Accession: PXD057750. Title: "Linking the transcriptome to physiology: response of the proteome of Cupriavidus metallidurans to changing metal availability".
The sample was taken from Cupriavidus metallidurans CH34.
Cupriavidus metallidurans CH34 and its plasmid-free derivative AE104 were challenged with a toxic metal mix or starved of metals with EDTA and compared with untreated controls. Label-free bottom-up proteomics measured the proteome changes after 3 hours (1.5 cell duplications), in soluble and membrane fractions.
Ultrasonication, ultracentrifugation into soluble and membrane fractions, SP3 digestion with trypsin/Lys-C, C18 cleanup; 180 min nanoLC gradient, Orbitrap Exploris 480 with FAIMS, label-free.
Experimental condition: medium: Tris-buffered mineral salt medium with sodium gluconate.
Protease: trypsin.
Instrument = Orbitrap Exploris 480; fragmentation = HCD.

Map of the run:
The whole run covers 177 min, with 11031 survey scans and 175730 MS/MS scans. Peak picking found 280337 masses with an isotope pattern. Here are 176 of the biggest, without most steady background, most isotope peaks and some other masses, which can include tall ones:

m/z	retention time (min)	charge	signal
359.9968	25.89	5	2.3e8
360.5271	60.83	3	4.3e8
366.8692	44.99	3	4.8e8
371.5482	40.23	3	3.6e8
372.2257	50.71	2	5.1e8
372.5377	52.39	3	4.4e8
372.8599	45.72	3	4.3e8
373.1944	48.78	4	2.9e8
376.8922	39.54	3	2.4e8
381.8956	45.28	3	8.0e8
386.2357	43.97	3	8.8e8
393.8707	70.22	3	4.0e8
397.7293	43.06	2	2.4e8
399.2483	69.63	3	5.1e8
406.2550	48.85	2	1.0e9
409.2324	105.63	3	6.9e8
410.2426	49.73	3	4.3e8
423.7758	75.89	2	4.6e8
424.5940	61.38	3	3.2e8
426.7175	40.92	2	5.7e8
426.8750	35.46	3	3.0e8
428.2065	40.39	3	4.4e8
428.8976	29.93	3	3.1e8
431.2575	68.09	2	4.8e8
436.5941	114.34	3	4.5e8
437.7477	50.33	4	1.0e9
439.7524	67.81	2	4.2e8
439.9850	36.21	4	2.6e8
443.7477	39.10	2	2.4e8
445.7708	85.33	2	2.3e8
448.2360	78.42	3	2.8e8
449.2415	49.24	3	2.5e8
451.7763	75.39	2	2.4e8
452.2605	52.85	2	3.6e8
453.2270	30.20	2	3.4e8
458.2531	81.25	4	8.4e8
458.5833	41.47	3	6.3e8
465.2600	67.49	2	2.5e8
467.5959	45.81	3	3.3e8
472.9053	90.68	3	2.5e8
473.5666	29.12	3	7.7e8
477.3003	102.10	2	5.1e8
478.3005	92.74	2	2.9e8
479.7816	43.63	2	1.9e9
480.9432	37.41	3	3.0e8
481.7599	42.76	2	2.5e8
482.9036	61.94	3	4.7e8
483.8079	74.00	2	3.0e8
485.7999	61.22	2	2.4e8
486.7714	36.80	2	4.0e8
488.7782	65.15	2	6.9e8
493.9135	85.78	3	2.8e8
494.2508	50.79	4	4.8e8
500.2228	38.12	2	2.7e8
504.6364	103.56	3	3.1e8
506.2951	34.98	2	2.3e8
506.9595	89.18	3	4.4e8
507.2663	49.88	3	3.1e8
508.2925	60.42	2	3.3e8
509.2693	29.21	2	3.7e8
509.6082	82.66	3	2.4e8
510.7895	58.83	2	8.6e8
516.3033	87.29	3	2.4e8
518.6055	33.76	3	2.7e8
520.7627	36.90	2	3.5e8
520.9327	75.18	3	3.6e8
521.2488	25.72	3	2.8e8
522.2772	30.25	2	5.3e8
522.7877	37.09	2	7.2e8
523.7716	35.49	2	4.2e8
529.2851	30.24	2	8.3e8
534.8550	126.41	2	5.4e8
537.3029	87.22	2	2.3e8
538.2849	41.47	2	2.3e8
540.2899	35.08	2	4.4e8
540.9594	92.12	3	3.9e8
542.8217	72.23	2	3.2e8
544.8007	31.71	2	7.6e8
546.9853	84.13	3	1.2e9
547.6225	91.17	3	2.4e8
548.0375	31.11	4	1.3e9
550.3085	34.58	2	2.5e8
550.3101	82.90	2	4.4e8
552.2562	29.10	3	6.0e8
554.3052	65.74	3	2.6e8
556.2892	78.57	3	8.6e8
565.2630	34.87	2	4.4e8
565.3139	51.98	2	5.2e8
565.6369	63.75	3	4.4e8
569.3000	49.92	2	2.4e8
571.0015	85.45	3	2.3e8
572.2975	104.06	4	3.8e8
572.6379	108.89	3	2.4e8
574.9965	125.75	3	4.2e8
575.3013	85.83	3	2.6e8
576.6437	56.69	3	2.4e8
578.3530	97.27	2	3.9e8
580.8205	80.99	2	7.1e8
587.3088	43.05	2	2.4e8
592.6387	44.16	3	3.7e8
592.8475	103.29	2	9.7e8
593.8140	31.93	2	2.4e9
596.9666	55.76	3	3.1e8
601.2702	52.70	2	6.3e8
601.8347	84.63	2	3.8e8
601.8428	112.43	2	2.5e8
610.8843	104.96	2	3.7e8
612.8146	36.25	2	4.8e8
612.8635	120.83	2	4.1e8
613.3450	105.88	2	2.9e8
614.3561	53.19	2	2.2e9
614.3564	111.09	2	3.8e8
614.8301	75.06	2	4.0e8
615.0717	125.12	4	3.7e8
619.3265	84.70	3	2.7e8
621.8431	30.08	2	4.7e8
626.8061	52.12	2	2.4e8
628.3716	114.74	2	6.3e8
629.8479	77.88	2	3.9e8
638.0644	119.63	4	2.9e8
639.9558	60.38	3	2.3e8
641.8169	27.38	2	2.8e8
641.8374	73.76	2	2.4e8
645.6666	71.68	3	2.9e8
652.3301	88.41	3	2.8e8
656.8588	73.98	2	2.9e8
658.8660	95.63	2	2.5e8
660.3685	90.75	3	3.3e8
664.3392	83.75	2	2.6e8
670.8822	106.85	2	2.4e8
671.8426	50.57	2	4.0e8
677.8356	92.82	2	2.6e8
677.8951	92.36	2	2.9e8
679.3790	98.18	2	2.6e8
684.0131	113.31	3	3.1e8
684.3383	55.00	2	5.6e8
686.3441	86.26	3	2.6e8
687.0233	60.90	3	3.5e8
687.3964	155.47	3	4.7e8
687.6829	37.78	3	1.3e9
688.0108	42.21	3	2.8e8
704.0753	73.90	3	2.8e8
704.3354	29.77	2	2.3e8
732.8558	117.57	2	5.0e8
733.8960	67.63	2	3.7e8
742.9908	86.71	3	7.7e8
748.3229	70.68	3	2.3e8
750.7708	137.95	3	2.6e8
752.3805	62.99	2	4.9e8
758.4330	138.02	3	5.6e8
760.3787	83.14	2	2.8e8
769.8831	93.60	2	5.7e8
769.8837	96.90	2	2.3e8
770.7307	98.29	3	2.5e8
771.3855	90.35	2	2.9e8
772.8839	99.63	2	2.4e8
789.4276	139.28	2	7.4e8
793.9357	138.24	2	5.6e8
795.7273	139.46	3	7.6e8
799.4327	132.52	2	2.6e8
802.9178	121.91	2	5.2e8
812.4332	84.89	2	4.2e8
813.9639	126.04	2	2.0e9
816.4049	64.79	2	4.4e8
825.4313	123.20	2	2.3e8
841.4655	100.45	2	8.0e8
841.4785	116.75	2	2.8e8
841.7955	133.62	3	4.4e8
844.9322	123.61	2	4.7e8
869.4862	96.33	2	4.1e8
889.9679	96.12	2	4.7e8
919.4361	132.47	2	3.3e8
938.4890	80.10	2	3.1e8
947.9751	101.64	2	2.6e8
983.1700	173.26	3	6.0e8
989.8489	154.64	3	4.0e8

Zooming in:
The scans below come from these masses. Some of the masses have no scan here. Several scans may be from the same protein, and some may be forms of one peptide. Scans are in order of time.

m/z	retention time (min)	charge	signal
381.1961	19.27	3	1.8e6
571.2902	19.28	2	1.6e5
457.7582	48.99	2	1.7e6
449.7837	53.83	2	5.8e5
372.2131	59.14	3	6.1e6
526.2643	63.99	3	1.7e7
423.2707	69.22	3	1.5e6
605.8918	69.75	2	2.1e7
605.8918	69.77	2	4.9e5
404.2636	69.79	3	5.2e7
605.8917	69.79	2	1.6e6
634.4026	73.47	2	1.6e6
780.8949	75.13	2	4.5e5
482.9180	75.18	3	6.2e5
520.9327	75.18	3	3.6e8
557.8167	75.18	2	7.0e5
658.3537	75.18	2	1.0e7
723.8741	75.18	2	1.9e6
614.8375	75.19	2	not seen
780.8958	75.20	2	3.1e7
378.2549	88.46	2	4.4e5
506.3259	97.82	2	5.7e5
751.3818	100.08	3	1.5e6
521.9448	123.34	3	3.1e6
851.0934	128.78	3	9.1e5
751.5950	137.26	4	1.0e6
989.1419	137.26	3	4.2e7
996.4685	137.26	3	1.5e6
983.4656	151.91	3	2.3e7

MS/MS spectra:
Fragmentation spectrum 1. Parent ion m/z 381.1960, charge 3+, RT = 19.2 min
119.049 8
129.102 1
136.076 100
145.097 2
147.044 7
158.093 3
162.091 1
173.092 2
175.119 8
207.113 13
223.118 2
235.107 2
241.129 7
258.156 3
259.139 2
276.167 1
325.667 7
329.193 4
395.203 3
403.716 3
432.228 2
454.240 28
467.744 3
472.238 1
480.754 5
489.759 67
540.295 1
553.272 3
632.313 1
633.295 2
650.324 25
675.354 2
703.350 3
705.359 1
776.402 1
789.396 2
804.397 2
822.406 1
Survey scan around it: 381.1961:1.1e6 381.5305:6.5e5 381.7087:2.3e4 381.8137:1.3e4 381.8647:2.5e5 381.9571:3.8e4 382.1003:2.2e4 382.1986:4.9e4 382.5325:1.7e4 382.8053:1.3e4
Candidates, best first:
#1 YATRPGGYTR - secure, 99%
From: Large ribosomal subunit protein bL17 (rplQ, Q1LI64)
Fragment annotation: 136.076: Y immonium | 145.097: internal AT-CO | 158.093: y1-NH3 | 173.092: internal AT | 175.119: y1 | 207.113: a2 | 235.107: b2 | 258.156: y2-H2O | 259.139: y2-NH3 | 276.167: y2 | 325.667: y6++ | 329.193: internal ATR | 395.203: y7-NH3++ | 403.716: y7++ | 454.240: y8++ | 480.754: y9-H2O++ | 489.759: y9++ | 553.272: y5 | 632.313: y6-H2O | 633.295: y6-NH3 | 650.324: y6 | 675.354: a7 | 703.350: b7 | 789.396: y7-NH3

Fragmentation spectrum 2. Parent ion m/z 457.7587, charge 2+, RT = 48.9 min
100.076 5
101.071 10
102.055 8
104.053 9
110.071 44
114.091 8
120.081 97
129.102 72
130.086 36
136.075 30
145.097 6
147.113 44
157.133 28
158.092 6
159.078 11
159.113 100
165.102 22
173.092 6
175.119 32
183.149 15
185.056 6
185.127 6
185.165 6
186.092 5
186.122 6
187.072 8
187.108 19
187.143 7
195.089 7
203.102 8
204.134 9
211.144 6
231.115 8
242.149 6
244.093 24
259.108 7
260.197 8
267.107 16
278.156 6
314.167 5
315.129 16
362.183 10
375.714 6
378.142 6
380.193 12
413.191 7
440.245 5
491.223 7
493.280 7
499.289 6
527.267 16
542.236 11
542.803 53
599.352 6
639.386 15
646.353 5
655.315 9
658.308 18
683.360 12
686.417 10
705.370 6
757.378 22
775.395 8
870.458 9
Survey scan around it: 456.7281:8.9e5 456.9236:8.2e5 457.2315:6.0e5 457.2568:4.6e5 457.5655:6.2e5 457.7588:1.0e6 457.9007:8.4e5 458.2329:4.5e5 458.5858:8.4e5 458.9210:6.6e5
Candidates, best first:
#1 FQHELIK - probable, 95%
From: Large ribosomal subunit protein bL17 (rplQ, Q1LI64)
Fragment annotation: 101.071: Q immonium | 102.055: E immonium | 110.071: H immonium | 120.081: F immonium | 129.102: y1-H2O | 130.086: y1-NH3 | 147.113: y1 | 259.108: b2-NH3 | 260.197: y2 | 362.183: internal HEL-H2O | 375.714: y6-NH3++ | 380.193: internal HEL | 413.191: b3 | 493.280: internal HELI | 542.236: b4 | 639.386: y5 | 655.315: b5

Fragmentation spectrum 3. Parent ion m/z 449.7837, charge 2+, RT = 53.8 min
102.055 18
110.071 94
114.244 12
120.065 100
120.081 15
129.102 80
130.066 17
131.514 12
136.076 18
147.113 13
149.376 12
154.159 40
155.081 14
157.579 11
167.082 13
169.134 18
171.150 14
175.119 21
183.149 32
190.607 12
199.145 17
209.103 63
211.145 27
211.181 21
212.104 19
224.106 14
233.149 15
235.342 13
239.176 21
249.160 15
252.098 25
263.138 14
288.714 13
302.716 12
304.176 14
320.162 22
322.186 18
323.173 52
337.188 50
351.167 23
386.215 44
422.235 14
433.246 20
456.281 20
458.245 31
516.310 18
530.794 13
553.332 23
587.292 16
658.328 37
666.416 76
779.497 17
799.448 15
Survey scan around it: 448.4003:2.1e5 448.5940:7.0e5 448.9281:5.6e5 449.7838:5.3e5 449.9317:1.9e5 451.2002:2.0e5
Candidates, best first:
#1 KVVEPLIT - probable, 95%
From: Large ribosomal subunit protein bL17 (rplQ, Q1LI64)
Fragment annotation: 102.055: y1-H2O | 120.065: y1 | 211.145: b2-NH3 | 233.149: y2 | 456.281: b4 | 553.332: b5 | 666.416: b6 | 779.497: b7

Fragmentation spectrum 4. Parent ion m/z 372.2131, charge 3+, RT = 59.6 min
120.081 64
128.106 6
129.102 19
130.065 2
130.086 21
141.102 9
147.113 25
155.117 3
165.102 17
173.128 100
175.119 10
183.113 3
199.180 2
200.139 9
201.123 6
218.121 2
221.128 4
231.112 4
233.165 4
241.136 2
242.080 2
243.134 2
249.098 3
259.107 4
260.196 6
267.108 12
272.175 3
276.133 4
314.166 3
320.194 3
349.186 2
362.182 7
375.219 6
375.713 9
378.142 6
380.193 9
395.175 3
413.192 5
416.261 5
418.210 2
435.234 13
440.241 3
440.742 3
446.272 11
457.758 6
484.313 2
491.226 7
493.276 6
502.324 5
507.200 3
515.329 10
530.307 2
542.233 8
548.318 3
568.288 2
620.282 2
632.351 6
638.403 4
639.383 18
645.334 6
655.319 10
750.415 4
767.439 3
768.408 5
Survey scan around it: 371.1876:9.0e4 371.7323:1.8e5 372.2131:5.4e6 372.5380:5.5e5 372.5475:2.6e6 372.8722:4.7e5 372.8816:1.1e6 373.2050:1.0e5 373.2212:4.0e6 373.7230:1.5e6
Relative to scan 2, the neutral mass is about 200.11 Da heavier. The peaks in common include that scan's y1, y2 and y5.
Candidates, best first:
#1 SLFQHELIK - secure, 99%
From: Large ribosomal subunit protein bL17 (rplQ, Q1LI64)
Fragment annotation: 120.081: F immonium | 129.102: y1-H2O | 130.086: y1-NH3 | 147.113: y1 | 173.128: a2 | 183.113: b2-H2O | 201.123: b2 | 243.134: internal EL | 249.098: internal HE-H2O | 260.196: y2 | 267.108: internal HE | 276.133: internal FQ | 320.194: y5++ | 362.182: internal HEL-H2O | 375.219: y6-H2O++ | 375.713: y6-NH3++ | 380.193: internal HEL | 413.192: internal FQH | 457.758: y7++ | 484.313: y4-H2O | 493.276: internal HELI | 502.324: y4 | 542.233: internal FQHE | 639.383: y5 | 750.415: y6-NH3 | 767.439: y6

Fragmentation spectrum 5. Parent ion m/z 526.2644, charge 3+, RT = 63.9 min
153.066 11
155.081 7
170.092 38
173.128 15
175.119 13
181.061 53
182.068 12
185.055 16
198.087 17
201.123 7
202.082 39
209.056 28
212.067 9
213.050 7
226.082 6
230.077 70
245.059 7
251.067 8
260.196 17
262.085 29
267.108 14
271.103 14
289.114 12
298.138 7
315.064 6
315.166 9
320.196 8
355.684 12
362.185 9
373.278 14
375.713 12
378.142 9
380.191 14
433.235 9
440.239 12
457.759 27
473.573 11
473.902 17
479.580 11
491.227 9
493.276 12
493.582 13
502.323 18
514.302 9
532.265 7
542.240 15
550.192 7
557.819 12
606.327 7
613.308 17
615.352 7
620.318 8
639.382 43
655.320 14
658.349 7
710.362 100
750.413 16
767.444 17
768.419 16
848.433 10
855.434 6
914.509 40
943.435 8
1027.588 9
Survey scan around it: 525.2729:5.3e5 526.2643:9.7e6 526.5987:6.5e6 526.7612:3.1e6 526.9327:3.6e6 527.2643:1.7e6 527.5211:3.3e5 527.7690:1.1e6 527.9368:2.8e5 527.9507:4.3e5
Relative to scan 4, this peptide measures about 462.15 Da heavier. Shared peaks include scan 4's y2, y4, y5, y5++, y6 and y7++.
Candidates, best first:
#1 NM(+15.99)SNSLFQHELIK - secure, 99%
From: Large ribosomal subunit protein bL17 (rplQ, Q1LI64)
Fragment annotation: 198.087: b2-CH4SO | 245.059: b2-NH3 | 260.196: y2 | 262.085: b2 | 271.103: internal SNS-H2O | 289.114: internal SNS | 315.166: internal NSL | 320.196: y5++ | 362.185: internal HEL-H2O | 373.278: y3 | 375.713: y6-NH3++ | 380.191: internal HEL | 457.759: y7++ | 493.276: internal HELI | 502.323: y4 | 514.302: y8++ | 550.192: b5 | 557.819: y9++ | 606.327: y10-NH3++ | 639.382: y5 | 658.349: y11++ | 750.413: y6-NH3 | 767.444: y6 | 914.509: y7 | 1027.588: y8

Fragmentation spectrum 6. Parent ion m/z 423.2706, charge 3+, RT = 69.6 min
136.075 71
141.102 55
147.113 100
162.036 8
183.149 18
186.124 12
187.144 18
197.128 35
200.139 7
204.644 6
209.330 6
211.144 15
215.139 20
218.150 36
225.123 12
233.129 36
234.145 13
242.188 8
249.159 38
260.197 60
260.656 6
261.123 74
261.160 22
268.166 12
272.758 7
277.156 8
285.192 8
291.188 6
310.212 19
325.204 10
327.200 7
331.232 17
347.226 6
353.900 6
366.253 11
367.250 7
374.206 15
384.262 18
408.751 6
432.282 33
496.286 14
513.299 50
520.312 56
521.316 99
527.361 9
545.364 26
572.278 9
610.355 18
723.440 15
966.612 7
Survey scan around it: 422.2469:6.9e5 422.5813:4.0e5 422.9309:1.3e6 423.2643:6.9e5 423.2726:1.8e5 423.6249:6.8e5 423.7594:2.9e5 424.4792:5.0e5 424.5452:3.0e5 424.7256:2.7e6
Candidates, best first:
#1 K(+57.02)VVEPLITLAK - favoured, 80%
#2 (+57.02)-KVVEPLITLAK - outside chance, 10%
Localization is not certain.
From: Large ribosomal subunit protein bL17 (rplQ, Q1LI64)
Fragment annotation under the best match: 147.113: y1 | 200.139: y2-H2O | 218.150: y2 | 268.166: b2-NH3 | 285.192: b2 | 331.232: y3 | 366.253: b3-H2O | 384.262: b3 | 432.282: y4 | 513.299: b4 | 545.364: y5 | 610.355: b5 | 723.440: b6

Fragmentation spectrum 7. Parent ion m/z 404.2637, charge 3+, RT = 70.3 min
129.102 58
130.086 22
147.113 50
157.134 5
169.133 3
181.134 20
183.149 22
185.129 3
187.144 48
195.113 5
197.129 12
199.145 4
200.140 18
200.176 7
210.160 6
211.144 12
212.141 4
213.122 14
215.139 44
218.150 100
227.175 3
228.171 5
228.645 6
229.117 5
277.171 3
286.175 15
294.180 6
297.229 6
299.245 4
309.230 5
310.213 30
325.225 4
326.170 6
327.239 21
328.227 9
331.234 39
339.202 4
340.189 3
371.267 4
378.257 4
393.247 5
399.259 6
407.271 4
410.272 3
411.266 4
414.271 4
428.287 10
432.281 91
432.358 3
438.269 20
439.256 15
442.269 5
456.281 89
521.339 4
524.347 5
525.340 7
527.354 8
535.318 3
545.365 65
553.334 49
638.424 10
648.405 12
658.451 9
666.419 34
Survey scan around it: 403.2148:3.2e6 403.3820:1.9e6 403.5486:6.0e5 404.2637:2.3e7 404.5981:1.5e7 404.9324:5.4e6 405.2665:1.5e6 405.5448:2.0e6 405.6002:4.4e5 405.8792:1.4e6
Relative to scan 3, this peptide measures about 312.22 Da heavier. Shared peaks include scan 3's b4, b5 and b6. Moved by the same mass: that scan's y1 to 432.281 (y4 here), y2 to 545.365 (y5 here).
Candidates, best first:
#1 KVVEPLITLAK - secure, 99%
From: Large ribosomal subunit protein bL17 (rplQ, Q1LI64)
Fragment annotation: 129.102: y1-H2O | 130.086: y1-NH3 | 147.113: y1 | 157.134: internal LA-CO | 185.129: internal LA | 187.144: internal IT-CO | 197.129: internal IT-H2O | 199.145: internal VV | 200.140: y2-H2O | 200.176: a2 | 210.160: b2-H2O | 211.144: b2-NH3 | 215.139: internal IT | 218.150: y2 | 227.175: internal LI | 228.171: b2 | 228.645: b4++ | 229.117: internal VE | 277.171: b5++ | 286.175: internal TLA | 299.245: a3 | 309.230: b3-H2O | 310.213: b3-NH3 | 326.170: internal VEP | 327.239: b3 | 331.234: y3 | 340.189: internal EPL | 378.257: y7++ | 399.259: internal ITLA | 414.271: y4-H2O | 428.287: a4 | 432.281: y4 | 438.269: b4-H2O | 439.256: b4-NH3 | 456.281: b4 | 525.340: a5 | 527.354: y5-H2O | 545.365: y5 | 553.334: b5 | 638.424: a6 | 648.405: b6-H2O | 658.451: y6 | 666.419: b6

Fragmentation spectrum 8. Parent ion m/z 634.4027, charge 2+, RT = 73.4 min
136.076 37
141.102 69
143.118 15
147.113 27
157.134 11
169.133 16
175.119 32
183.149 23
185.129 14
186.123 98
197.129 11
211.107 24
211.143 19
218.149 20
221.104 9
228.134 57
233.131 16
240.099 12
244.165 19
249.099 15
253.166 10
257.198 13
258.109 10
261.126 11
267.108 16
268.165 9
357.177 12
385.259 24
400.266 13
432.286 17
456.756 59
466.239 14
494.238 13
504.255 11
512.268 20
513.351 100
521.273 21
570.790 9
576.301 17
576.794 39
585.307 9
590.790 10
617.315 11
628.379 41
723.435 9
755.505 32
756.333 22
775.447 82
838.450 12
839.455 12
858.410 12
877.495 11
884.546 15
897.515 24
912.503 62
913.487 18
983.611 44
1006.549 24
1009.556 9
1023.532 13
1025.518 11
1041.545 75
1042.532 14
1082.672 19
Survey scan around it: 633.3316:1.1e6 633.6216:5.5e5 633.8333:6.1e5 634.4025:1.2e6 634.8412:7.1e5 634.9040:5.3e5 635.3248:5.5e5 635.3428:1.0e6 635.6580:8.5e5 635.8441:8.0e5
Against scan 7, this peptide measures about 57.02 Da heavier. Shared peaks include that scan's y1, y2 and y4. Moved by the same mass: scan 7's b6 to 723.435.
Candidates, best first:
#1 K(+57.02)VVEPLITLAK - favoured, 80%
#2 (+57.02)-KVVEPLITLAK - outside chance, 5%
Localization is not certain.
From: Large ribosomal subunit protein bL17 (rplQ, Q1LI64)
Fragment annotation under the best match: 147.113: y1 | 218.149: y2 | 257.198: a2 | 268.165: b2-NH3 | 432.286: y4 | 723.435: b6 | 755.505: y7 | 884.546: y8 | 983.611: y9 | 1082.672: y10

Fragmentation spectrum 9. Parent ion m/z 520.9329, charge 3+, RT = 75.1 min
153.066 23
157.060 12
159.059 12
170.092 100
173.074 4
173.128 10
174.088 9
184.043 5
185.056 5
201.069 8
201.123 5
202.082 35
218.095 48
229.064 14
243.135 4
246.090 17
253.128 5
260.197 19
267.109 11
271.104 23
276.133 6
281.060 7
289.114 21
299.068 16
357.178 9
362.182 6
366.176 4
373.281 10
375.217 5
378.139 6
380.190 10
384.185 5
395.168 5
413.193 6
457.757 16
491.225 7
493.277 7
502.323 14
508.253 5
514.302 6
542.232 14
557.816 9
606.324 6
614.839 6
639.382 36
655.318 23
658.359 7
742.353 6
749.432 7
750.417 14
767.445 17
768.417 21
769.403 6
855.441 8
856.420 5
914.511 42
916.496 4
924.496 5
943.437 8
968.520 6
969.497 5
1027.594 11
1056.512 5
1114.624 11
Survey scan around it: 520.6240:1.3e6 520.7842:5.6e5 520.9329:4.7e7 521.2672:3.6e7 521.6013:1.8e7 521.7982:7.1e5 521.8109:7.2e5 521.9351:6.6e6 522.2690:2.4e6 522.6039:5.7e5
Compared with scan 5, this peptide measures about 15.99 Da lighter. Recurring here: scan 5's y5, y6, y7, y7++, y8, y8++, y9++ and y11++. Moved by the same mass: that scan's b2 to 246.090.
Candidates, best first:
#1 NMSNSLFQHELIK - secure, 99%
From: Large ribosomal subunit protein bL17 (rplQ, Q1LI64)
Fragment annotation: 218.095: a2 | 229.064: b2-NH3 | 246.090: b2 | 260.197: y2 | 271.104: internal SNS-H2O | 289.114: internal SNS | 362.182: internal HEL-H2O | 373.281: y3 | 375.217: y6-H2O++ | 380.190: internal HEL | 395.168: internal QHE | 413.193: internal FQH | 457.757: y7++ | 493.277: internal HELI | 502.323: y4 | 508.253: internal QHEL | 514.302: y8++ | 542.232: internal FQHE | 557.816: y9++ | 606.324: y10-NH3++ | 614.839: y10++ | 639.382: y5 | 658.359: y11++ | 749.432: y6-H2O | 750.417: y6-NH3 | 767.445: y6 | 914.511: y7 | 1027.594: y8 | 1114.624: y9

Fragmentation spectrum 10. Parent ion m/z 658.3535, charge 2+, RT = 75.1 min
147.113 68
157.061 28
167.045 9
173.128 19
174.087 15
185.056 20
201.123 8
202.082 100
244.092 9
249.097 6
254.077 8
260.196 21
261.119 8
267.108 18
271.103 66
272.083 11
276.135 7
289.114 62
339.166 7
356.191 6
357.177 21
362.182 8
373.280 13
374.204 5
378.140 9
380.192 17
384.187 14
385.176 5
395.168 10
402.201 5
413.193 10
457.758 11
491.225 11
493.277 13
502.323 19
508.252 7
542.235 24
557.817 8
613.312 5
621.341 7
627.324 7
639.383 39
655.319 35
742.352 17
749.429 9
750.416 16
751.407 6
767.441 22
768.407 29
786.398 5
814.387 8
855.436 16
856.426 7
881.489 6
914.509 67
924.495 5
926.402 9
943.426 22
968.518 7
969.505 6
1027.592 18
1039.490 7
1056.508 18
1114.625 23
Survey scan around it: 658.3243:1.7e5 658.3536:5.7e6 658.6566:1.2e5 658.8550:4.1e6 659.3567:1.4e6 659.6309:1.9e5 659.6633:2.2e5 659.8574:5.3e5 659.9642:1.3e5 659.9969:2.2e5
Against scan 4, the neutral mass is about 201.07 Da heavier. The peaks in common include scan 4's y1, y2, y4, y5, y6 and y7++. Moved by the same mass: that scan's b2 to 402.201 (b4 here).
Candidates, best first:
#1 SNSLFQHELIK - secure, 99%
From: Large ribosomal subunit protein bL17 (rplQ, Q1LI64)
Fragment annotation: 147.113: y1 | 173.128: internal SL-CO | 174.087: a2 | 185.056: b2-NH3 | 201.123: internal SL | 202.082: b2 | 249.097: internal HE-H2O | 260.196: y2 | 261.119: a3 | 267.108: internal HE | 271.103: b3-H2O | 276.135: internal FQ | 289.114: b3 | 362.182: internal HEL-H2O | 373.280: y3 | 374.204: a4 | 380.192: internal HEL | 384.187: b4-H2O | 395.168: internal QHE | 402.201: b4 | 413.193: internal FQH | 457.758: y7++ | 493.277: internal HELI | 502.323: y4 | 508.252: internal QHEL | 542.235: internal FQHE | 557.817: y9++ | 639.383: y5 | 749.429: y6-H2O | 750.416: y6-NH3 | 767.441: y6 | 814.387: b7 | 914.509: y7 | 926.402: b8-NH3 | 943.426: b8 | 1027.592: y8 | 1039.490: b9-NH3 | 1056.508: b9 | 1114.625: y9

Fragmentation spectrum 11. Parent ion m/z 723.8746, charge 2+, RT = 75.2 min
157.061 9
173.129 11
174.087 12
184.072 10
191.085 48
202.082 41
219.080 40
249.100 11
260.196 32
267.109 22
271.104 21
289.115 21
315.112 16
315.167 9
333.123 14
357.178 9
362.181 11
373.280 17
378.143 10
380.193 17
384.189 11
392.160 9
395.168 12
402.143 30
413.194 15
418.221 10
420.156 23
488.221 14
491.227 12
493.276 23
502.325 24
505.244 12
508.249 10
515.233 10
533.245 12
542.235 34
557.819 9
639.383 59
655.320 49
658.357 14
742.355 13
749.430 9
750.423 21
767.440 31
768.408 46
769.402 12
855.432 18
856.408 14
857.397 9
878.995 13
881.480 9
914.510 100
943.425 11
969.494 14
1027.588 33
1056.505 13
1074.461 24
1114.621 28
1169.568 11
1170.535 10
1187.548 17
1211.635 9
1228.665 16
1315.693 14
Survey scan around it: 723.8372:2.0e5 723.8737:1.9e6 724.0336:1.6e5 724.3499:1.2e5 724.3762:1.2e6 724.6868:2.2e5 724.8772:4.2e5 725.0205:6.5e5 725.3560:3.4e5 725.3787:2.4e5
Compared with scan 9, the neutral mass is about 114.04 Da lighter. The two peak together, so the shorter may have broken off the longer in the ion source. Recurring here: that scan's y4, y5, y6, y7, y8, y9, y9++ and y11++.
Candidates, best first:
#1 MSNSLFQHELIK - secure, 99%
From: Large ribosomal subunit protein bL17 (rplQ, Q1LI64)
Fragment annotation: 174.087: internal SN-CO | 184.072: internal SN-H2O | 191.085: a2 | 202.082: internal SN | 219.080: b2 | 249.100: internal HE-H2O | 260.196: y2 | 267.109: internal HE | 271.104: internal SNS-H2O | 289.115: internal SNS | 315.112: b3-H2O | 315.167: internal NSL | 333.123: b3 | 362.181: internal HEL-H2O | 373.280: y3 | 380.193: internal HEL | 392.160: a4 | 395.168: internal QHE | 402.143: b4-H2O | 413.194: internal FQH | 420.156: b4 | 493.276: internal HELI | 502.325: y4 | 505.244: a5 | 508.249: internal QHEL | 515.233: b5-H2O | 533.245: b5 | 542.235: internal FQHE | 557.819: y9++ | 639.383: y5 | 658.357: y11++ | 749.430: y6-H2O | 750.423: y6-NH3 | 767.440: y6 | 914.510: y7 | 1027.588: y8 | 1074.461: b9 | 1114.621: y9 | 1170.535: b10-NH3 | 1187.548: b10 | 1211.635: y10-NH3 | 1228.665: y10 | 1315.693: y11

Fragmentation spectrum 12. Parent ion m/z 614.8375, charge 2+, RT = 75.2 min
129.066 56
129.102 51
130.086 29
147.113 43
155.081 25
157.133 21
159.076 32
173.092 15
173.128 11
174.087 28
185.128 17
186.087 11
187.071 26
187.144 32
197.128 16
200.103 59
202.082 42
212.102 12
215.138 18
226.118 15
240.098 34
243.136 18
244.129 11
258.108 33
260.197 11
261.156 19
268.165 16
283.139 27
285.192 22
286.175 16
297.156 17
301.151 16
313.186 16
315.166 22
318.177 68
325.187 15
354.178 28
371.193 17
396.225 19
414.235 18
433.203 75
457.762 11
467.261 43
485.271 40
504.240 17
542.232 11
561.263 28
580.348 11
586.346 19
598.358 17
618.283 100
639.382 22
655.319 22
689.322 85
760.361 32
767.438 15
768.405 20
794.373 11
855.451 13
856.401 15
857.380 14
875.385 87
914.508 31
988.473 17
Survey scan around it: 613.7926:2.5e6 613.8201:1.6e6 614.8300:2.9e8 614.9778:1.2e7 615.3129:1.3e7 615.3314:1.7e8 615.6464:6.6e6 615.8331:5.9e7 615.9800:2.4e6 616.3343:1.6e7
Compared with scan 10, this peptide measures about 87.03 Da lighter. Shared peaks include that scan's y1, y2, y5, y6, y7 and y7++. Shifted by that mass: scan 10's b3 to 202.082 (b2 here), b4 to 315.166 (b3 here), b8 to 856.401 (b7 here).
Candidates, best first:
#1 NSLFQHELIK - secure, 99%
From: Large ribosomal subunit protein bL17 (rplQ, Q1LI64)
Fragment annotation: 129.102: y1-H2O | 130.086: y1-NH3 | 147.113: y1 | 174.087: a2 | 202.082: b2 | 260.197: y2 | 297.156: b3-H2O | 315.166: b3 | 457.762: y7++ | 639.382: y5 | 767.438: y6 | 856.401: b7 | 914.508: y7

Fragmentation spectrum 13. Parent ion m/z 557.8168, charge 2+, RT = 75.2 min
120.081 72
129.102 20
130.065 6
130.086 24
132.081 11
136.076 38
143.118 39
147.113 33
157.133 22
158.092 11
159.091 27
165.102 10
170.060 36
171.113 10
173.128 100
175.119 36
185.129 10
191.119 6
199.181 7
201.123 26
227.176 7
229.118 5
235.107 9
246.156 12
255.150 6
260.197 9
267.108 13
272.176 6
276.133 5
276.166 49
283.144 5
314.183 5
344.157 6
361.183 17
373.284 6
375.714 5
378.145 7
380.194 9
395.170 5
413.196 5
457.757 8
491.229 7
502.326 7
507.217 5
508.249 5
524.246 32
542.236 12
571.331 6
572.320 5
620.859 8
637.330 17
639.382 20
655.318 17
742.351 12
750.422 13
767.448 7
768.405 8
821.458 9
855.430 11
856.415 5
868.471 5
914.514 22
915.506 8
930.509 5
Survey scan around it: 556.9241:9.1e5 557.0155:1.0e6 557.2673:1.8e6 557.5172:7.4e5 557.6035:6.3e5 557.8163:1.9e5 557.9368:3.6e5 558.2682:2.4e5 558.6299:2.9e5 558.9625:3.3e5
Same neutral mass as scan 4, at another charge, but 16 min later. Recurring here: scan 4's b2, y1, y2, y4, y5, y6 and y7++.
Candidates, best first:
#1 SLFQHELIK - secure, 99%
From: Large ribosomal subunit protein bL17 (rplQ, Q1LI64)
Fragment annotation: 120.081: F immonium | 129.102: y1-H2O | 130.086: y1-NH3 | 147.113: y1 | 173.128: a2 | 201.123: b2 | 260.197: y2 | 373.284: y3 | 375.714: y6-NH3++ | 380.194: internal HEL | 395.170: internal QHE | 413.196: internal FQH | 457.757: y7++ | 502.326: y4 | 508.249: internal QHEL | 542.236: internal FQHE | 639.382: y5 | 742.351: b6 | 750.422: y6-NH3 | 767.448: y6 | 855.430: b7 | 914.514: y7

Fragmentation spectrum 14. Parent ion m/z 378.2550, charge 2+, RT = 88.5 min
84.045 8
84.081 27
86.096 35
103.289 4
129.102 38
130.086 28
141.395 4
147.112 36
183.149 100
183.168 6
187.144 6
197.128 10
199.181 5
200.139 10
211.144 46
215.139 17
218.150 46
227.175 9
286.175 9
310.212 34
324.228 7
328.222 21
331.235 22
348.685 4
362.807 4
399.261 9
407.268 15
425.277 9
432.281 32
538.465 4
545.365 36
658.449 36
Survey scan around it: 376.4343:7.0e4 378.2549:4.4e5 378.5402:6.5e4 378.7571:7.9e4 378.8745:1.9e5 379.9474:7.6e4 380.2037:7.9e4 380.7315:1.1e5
Relative to scan 7, this peptide measures about 455.27 Da lighter. The peaks in common include that scan's y1, y2, y3, y4, y5 and y6. Moved by the same mass: that scan's b6 to 211.144 (b2 here).
Candidates, best first:
#1 PLITLAK - secure, 99%
From: Large ribosomal subunit protein bL17 (rplQ, Q1LI64)
Fragment annotation: 84.081: K-NH3 immonium | 86.096: L/I immonium | 129.102: y1-H2O | 130.086: y1-NH3 | 147.112: y1 | 183.149: a2 | 187.144: internal IT-CO | 197.128: internal IT-H2O | 199.181: internal LI-CO | 200.139: y2-H2O | 211.144: b2 | 215.139: internal IT | 218.150: y2 | 227.175: internal LI | 286.175: internal TLA | 310.212: internal LIT-H2O | 324.228: b3 | 328.222: internal LIT | 331.235: y3 | 399.261: internal ITLA | 407.268: b4-H2O | 425.277: b4 | 432.281: y4 | 545.365: y5 | 658.449: y6

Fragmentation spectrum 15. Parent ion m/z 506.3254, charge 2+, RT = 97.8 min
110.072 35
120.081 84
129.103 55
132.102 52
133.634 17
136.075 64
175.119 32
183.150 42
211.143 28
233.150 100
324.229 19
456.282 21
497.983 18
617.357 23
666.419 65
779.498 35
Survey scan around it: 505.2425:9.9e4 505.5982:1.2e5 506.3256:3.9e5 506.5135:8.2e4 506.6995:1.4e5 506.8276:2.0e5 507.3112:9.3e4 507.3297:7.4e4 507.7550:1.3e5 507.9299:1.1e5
Relative to scan 3, the neutral mass is about 113.08 Da heavier. The peaks in common include scan 3's b4, b6 and b7. Moved by the same mass: scan 3's y1 to 233.150 (y2 here).
Candidates, best first:
#1 KVVEPLITL - secure, 99%
From: Large ribosomal subunit protein bL17 (rplQ, Q1LI64)
Fragment annotation: 132.102: y1 | 211.143: b2-NH3 | 233.150: y2 | 324.229: internal PLI | 456.282: b4 | 666.419: b6 | 779.498: b7

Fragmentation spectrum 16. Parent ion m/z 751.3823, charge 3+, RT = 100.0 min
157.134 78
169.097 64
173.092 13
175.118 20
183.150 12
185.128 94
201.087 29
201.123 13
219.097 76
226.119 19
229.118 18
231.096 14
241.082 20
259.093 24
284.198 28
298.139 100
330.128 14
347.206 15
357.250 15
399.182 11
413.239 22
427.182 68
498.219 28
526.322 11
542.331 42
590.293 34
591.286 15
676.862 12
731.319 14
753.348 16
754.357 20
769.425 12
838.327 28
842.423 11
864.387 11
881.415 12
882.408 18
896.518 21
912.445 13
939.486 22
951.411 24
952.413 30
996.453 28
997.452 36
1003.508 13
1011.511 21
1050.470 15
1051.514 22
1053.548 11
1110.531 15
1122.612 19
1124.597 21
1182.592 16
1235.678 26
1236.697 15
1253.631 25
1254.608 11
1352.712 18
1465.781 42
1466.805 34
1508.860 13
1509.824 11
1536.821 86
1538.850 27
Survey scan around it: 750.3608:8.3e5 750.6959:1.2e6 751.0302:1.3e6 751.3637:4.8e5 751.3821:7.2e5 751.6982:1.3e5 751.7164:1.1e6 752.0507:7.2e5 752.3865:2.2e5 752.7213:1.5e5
Candidates, best first:
#1 ALVELVDRPEITEAPAEEAAE - secure, 99%
From: Large ribosomal subunit protein bL17 (rplQ, Q1LI64)
Fragment annotation: 157.134: a2 | 185.128: b2 | 201.087: y2-H2O | 219.097: y2 | 284.198: b3 | 298.139: internal EAP | 330.128: internal AEE | 413.239: b4 | 427.182: internal PAEE | 498.219: internal PAEEA | 526.322: b5 | 896.518: b8 | 1122.612: b10 | 1465.781: b13 | 1536.821: b14

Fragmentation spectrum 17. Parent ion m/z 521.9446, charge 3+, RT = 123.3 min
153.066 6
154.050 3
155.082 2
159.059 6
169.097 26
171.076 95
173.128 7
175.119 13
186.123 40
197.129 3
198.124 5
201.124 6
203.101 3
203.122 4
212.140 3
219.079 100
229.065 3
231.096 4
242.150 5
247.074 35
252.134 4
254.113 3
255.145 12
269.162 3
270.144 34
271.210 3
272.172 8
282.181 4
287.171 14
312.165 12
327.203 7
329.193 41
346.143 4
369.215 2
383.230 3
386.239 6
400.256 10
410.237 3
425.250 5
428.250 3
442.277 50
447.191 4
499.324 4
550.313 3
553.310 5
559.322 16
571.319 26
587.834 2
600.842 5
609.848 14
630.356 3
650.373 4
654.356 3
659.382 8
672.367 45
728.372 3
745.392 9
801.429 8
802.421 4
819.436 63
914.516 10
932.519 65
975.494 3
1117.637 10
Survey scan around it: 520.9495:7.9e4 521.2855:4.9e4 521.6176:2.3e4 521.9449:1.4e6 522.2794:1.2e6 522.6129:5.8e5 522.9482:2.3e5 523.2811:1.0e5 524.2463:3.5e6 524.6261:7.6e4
Candidates, best first:
#1 DMVTK(+57.02)LFTELGPR - probable, 90%
From: Large ribosomal subunit protein bL17 (rplQ, Q1LI64)
Fragment annotation: 155.082: internal GP | 173.128: internal VT-CO | 175.119: y1 | 201.124: internal VT | 203.101: internal TE-CO | 219.079: a2 | 229.065: b2-H2O | 231.096: internal TE | 247.074: b2 | 255.145: y2-NH3 | 269.162: internal TK(+57.02)-H2O | 272.172: y2 | 287.171: internal TK(+57.02) | 312.165: y3-NH3 | 329.193: y3 | 346.143: b3 | 386.239: internal VTK(+57.02) | 400.256: internal TK(+57.02)L | 425.250: y4-NH3 | 442.277: y4 | 447.191: b4 | 499.324: internal VTK(+57.02)L | 550.313: y9-H2O++ | 553.310: y5-H2O | 559.322: y9++ | 571.319: y5 | 600.842: y10-H2O++ | 609.848: y10++ | 650.373: y11-H2O++ | 654.356: y6-H2O | 659.382: y11++ | 672.367: y6 | 728.372: b6-NH3 | 745.392: b6 | 801.429: y7-H2O | 819.436: y7 | 914.516: y8-H2O | 932.519: y8 | 975.494: b8-H2O | 1117.637: y9

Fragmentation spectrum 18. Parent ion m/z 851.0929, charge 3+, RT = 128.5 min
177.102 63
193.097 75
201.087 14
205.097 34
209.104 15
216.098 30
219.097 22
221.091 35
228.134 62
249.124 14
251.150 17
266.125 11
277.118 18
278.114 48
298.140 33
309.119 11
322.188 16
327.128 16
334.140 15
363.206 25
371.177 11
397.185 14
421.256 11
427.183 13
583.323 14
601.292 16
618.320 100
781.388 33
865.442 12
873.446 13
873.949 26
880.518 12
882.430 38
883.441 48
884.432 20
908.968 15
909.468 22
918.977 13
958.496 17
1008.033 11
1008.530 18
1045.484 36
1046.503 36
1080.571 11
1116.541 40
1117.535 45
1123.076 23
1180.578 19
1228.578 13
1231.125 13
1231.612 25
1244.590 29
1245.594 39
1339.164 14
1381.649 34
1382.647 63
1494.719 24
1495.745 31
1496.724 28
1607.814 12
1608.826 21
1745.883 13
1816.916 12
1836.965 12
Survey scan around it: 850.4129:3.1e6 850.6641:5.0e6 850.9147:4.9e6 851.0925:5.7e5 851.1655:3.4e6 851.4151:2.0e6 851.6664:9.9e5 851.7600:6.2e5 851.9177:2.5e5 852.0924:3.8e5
Candidates, best first:
#1 APMALVELVDRPEITEAPAEEAAE - uncertain, 60%
From: Large ribosomal subunit protein bL17 (rplQ, Q1LI64), if the peptide is right
Fragment annotation: 201.087: y2-H2O | 219.097: y2 | 371.177: b4 | 583.323: b6 | 873.949: b16-H2O++ | 909.468: b17-H2O++ | 958.496: b18-NH3++ | 1123.076: b21-NH3++ | 1231.612: y23-H2O++ | 1494.719: y14-H2O

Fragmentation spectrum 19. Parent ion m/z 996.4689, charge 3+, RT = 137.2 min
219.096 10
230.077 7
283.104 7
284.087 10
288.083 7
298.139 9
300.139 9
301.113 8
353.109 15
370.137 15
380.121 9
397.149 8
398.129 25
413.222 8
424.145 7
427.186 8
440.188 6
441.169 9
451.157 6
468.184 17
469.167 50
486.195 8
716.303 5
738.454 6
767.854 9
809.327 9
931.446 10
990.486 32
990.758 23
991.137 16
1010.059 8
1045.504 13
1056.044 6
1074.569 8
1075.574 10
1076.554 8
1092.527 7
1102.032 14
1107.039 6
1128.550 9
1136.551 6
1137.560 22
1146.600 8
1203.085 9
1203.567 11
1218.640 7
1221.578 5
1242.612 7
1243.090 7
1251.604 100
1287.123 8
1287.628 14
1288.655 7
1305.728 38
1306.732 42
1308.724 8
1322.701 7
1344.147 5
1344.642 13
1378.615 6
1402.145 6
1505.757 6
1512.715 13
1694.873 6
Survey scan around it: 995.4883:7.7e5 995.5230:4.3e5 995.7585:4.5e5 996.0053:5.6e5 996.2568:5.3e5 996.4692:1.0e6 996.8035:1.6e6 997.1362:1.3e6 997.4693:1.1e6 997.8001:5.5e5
Candidates, best first: unassigned

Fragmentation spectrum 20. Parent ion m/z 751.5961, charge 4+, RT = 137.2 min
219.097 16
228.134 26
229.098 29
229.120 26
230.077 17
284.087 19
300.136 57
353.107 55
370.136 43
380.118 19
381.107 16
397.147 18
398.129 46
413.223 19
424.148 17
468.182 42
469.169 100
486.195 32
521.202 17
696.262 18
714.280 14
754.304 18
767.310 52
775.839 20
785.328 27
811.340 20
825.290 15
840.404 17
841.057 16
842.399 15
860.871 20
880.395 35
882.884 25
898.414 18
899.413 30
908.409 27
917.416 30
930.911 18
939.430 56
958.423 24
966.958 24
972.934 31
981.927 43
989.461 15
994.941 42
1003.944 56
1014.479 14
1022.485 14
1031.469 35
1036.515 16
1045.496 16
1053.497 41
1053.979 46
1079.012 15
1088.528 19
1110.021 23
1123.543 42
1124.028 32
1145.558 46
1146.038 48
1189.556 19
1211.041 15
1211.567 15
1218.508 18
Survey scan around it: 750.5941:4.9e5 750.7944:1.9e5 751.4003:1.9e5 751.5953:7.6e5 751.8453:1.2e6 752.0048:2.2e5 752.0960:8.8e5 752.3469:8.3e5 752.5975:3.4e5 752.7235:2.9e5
Candidates, best first:
#1 QGDNAPMALVELVDRPEITEAPAEEAAE with a calcium ion in place of two protons (+37.947 Da); the site is not settled - uncertain, 40%
From: Large ribosomal subunit protein bL17 (rplQ, Q1LI64), if the peptide is right
Fragment annotation: 219.097: y2 | 229.120: internal VE | 230.077: internal DN | 284.087: b3-NH3 | 300.136: internal APM | 397.147: b4-H2O | 398.129: b4-NH3 | 413.223: internal PMAL | 468.182: b5-H2O | 469.169: b5-NH3 | 486.195: b5 | 714.280: b7 | 767.310: b8-H2O | 775.839: y14++ | 785.328: b8 | 825.290: y8 | 880.395: b9-H2O | 882.884: y16++ | 898.414: b9 | 930.911: y17-NH3++ | 939.430: y17++ | 994.941: y18-H2O++ | 1003.944: y18++ | 1053.497: y19++ | 1110.021: y20++ | 1145.558: y21++ | 1211.041: y22++

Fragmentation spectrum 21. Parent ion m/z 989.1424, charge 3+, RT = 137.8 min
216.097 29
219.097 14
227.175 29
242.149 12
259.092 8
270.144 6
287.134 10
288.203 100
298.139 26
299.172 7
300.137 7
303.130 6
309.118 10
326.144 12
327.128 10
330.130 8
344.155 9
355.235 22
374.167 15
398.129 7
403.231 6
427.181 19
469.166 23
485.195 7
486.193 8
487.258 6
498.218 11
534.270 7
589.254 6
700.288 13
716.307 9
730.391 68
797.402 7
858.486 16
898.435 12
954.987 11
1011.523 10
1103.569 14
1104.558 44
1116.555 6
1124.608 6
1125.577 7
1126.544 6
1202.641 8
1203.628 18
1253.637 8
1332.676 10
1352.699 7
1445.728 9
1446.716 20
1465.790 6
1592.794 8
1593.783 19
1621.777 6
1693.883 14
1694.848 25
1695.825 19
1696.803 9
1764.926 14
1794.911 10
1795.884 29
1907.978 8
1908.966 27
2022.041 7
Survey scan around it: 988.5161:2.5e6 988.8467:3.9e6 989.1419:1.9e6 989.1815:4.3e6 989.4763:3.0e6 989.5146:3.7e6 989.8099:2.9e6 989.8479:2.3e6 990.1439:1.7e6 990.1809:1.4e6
Candidates, best first:
#1 QGDNAPMALVELVDRPEITEAPAEEAAE - uncertain, 60%
From: Large ribosomal subunit protein bL17 (rplQ, Q1LI64), if the peptide is right
Fragment annotation: 219.097: y2 | 398.129: b4-NH3 | 469.166: b5-NH3 | 486.193: b5 | 716.307: y7 | 1116.555: b21-H2O++ | 1125.577: b21++ | 1592.794: b15-NH3
Probably co-isolated: LIQSQSTNAILTTFNEVNMKPVMDLR [z=3] - 227.175: b2 | 288.203: y2 | 355.235: b3 | 403.231: y3 | 534.270: y4 | 730.391: y6 | 858.486: y7 | 1103.569: y9 | 1202.641: y10 | 1445.728: y12 | 1907.978: y16

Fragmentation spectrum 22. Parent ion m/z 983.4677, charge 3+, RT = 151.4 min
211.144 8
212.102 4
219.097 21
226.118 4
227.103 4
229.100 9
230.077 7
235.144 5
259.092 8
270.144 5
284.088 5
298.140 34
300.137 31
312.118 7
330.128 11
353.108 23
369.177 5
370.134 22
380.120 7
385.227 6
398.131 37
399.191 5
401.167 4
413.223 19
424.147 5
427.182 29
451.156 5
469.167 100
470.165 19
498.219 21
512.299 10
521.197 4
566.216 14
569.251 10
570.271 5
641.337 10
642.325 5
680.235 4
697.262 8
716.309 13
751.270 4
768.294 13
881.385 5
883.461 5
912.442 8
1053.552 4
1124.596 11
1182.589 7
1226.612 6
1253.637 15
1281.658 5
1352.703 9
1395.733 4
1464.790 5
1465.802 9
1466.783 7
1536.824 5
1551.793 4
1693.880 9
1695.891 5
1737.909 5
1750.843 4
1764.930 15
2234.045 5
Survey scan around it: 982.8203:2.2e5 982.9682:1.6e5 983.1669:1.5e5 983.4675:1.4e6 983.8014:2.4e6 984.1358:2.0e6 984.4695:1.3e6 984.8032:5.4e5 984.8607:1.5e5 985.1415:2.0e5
Candidates, best first:
#1 (-17.03)-QGDNAPMALVELVDRPEITEAPAEEAAE - probable, 90%
From: Large ribosomal subunit protein bL17 (rplQ, Q1LI64)
Fragment annotation: 219.097: y2 | 284.088: b3 | 298.140: internal EAP | 300.137: internal APM | 312.118: internal AEE-H2O | 330.128: internal AEE | 369.177: internal EAPA | 370.134: a4 | 380.120: b4-H2O | 398.131: b4 | 401.167: y4-H2O | 413.223: internal PMAL | 427.182: internal PAEE | 451.156: b5-H2O | 469.167: b5 | 498.219: internal PAEEA | 566.216: b6 | 641.337: internal PMALVE | 680.235: b7-NH3 | 697.262: b7 | 716.309: y7 | 751.270: b8-NH3 | 768.294: b8 | 881.385: b9

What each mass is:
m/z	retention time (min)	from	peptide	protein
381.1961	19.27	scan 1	YATRPGGYTR	rplQ
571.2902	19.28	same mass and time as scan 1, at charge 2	YATRPGGYTR	rplQ
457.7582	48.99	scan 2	FQHELIK	rplQ
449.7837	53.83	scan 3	KVVEPLIT	rplQ
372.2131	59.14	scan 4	SLFQHELIK	rplQ
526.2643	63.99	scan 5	NM(+15.99)SNSLFQHELIK	rplQ
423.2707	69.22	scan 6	K(+57.02)VVEPLITLAK (site uncertain)	rplQ
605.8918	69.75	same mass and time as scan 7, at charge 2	KVVEPLITLAK	rplQ
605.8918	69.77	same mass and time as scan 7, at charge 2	KVVEPLITLAK	rplQ
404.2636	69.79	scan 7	KVVEPLITLAK	rplQ
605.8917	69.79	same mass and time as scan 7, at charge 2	KVVEPLITLAK	rplQ
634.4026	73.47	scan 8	K(+57.02)VVEPLITLAK (site uncertain)	rplQ
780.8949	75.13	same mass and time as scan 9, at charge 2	NMSNSLFQHELIK	rplQ
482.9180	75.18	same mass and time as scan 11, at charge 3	MSNSLFQHELIK	rplQ
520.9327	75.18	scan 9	NMSNSLFQHELIK	rplQ
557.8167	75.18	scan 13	SLFQHELIK	rplQ
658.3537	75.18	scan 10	SNSLFQHELIK	rplQ
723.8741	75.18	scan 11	MSNSLFQHELIK	rplQ
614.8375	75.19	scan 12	NSLFQHELIK	rplQ
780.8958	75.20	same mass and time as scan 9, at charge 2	NMSNSLFQHELIK	rplQ
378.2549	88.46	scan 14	PLITLAK	rplQ
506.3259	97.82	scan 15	KVVEPLITL	rplQ
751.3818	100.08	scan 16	ALVELVDRPEITEAPAEEAAE	rplQ
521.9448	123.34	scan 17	DMVTK(+57.02)LFTELGPR	rplQ
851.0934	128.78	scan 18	APMALVELVDRPEITEAPAEEAAE (uncertain)	rplQ, if the peptide is right
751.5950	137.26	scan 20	QGDNAPMALVELVDRPEITEAPAEEAAE with a calcium ion in place of two protons (+37.947 Da); the site is not settled (only a guess)	rplQ, if the peptide is right
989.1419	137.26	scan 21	QGDNAPMALVELVDRPEITEAPAEEAAE (uncertain)	rplQ, if the peptide is right
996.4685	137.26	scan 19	unassigned	-
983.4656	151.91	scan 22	(-17.03)-QGDNAPMALVELVDRPEITEAPAEEAAE	rplQ

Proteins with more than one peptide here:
- Scans 1, 2, 3, 4, 5, 6, 7, 8, 9, 10, 11, 12, 13, 14, 15, 16, 17 and 22: 14 peptides of Large ribosomal subunit protein bL17 (rplQ, Q1LI64). These scans cover residues 23-35, 46-56, 74-96 and 104-131 of its 131 residues. Scans 18, 20 and 21 may belong here too.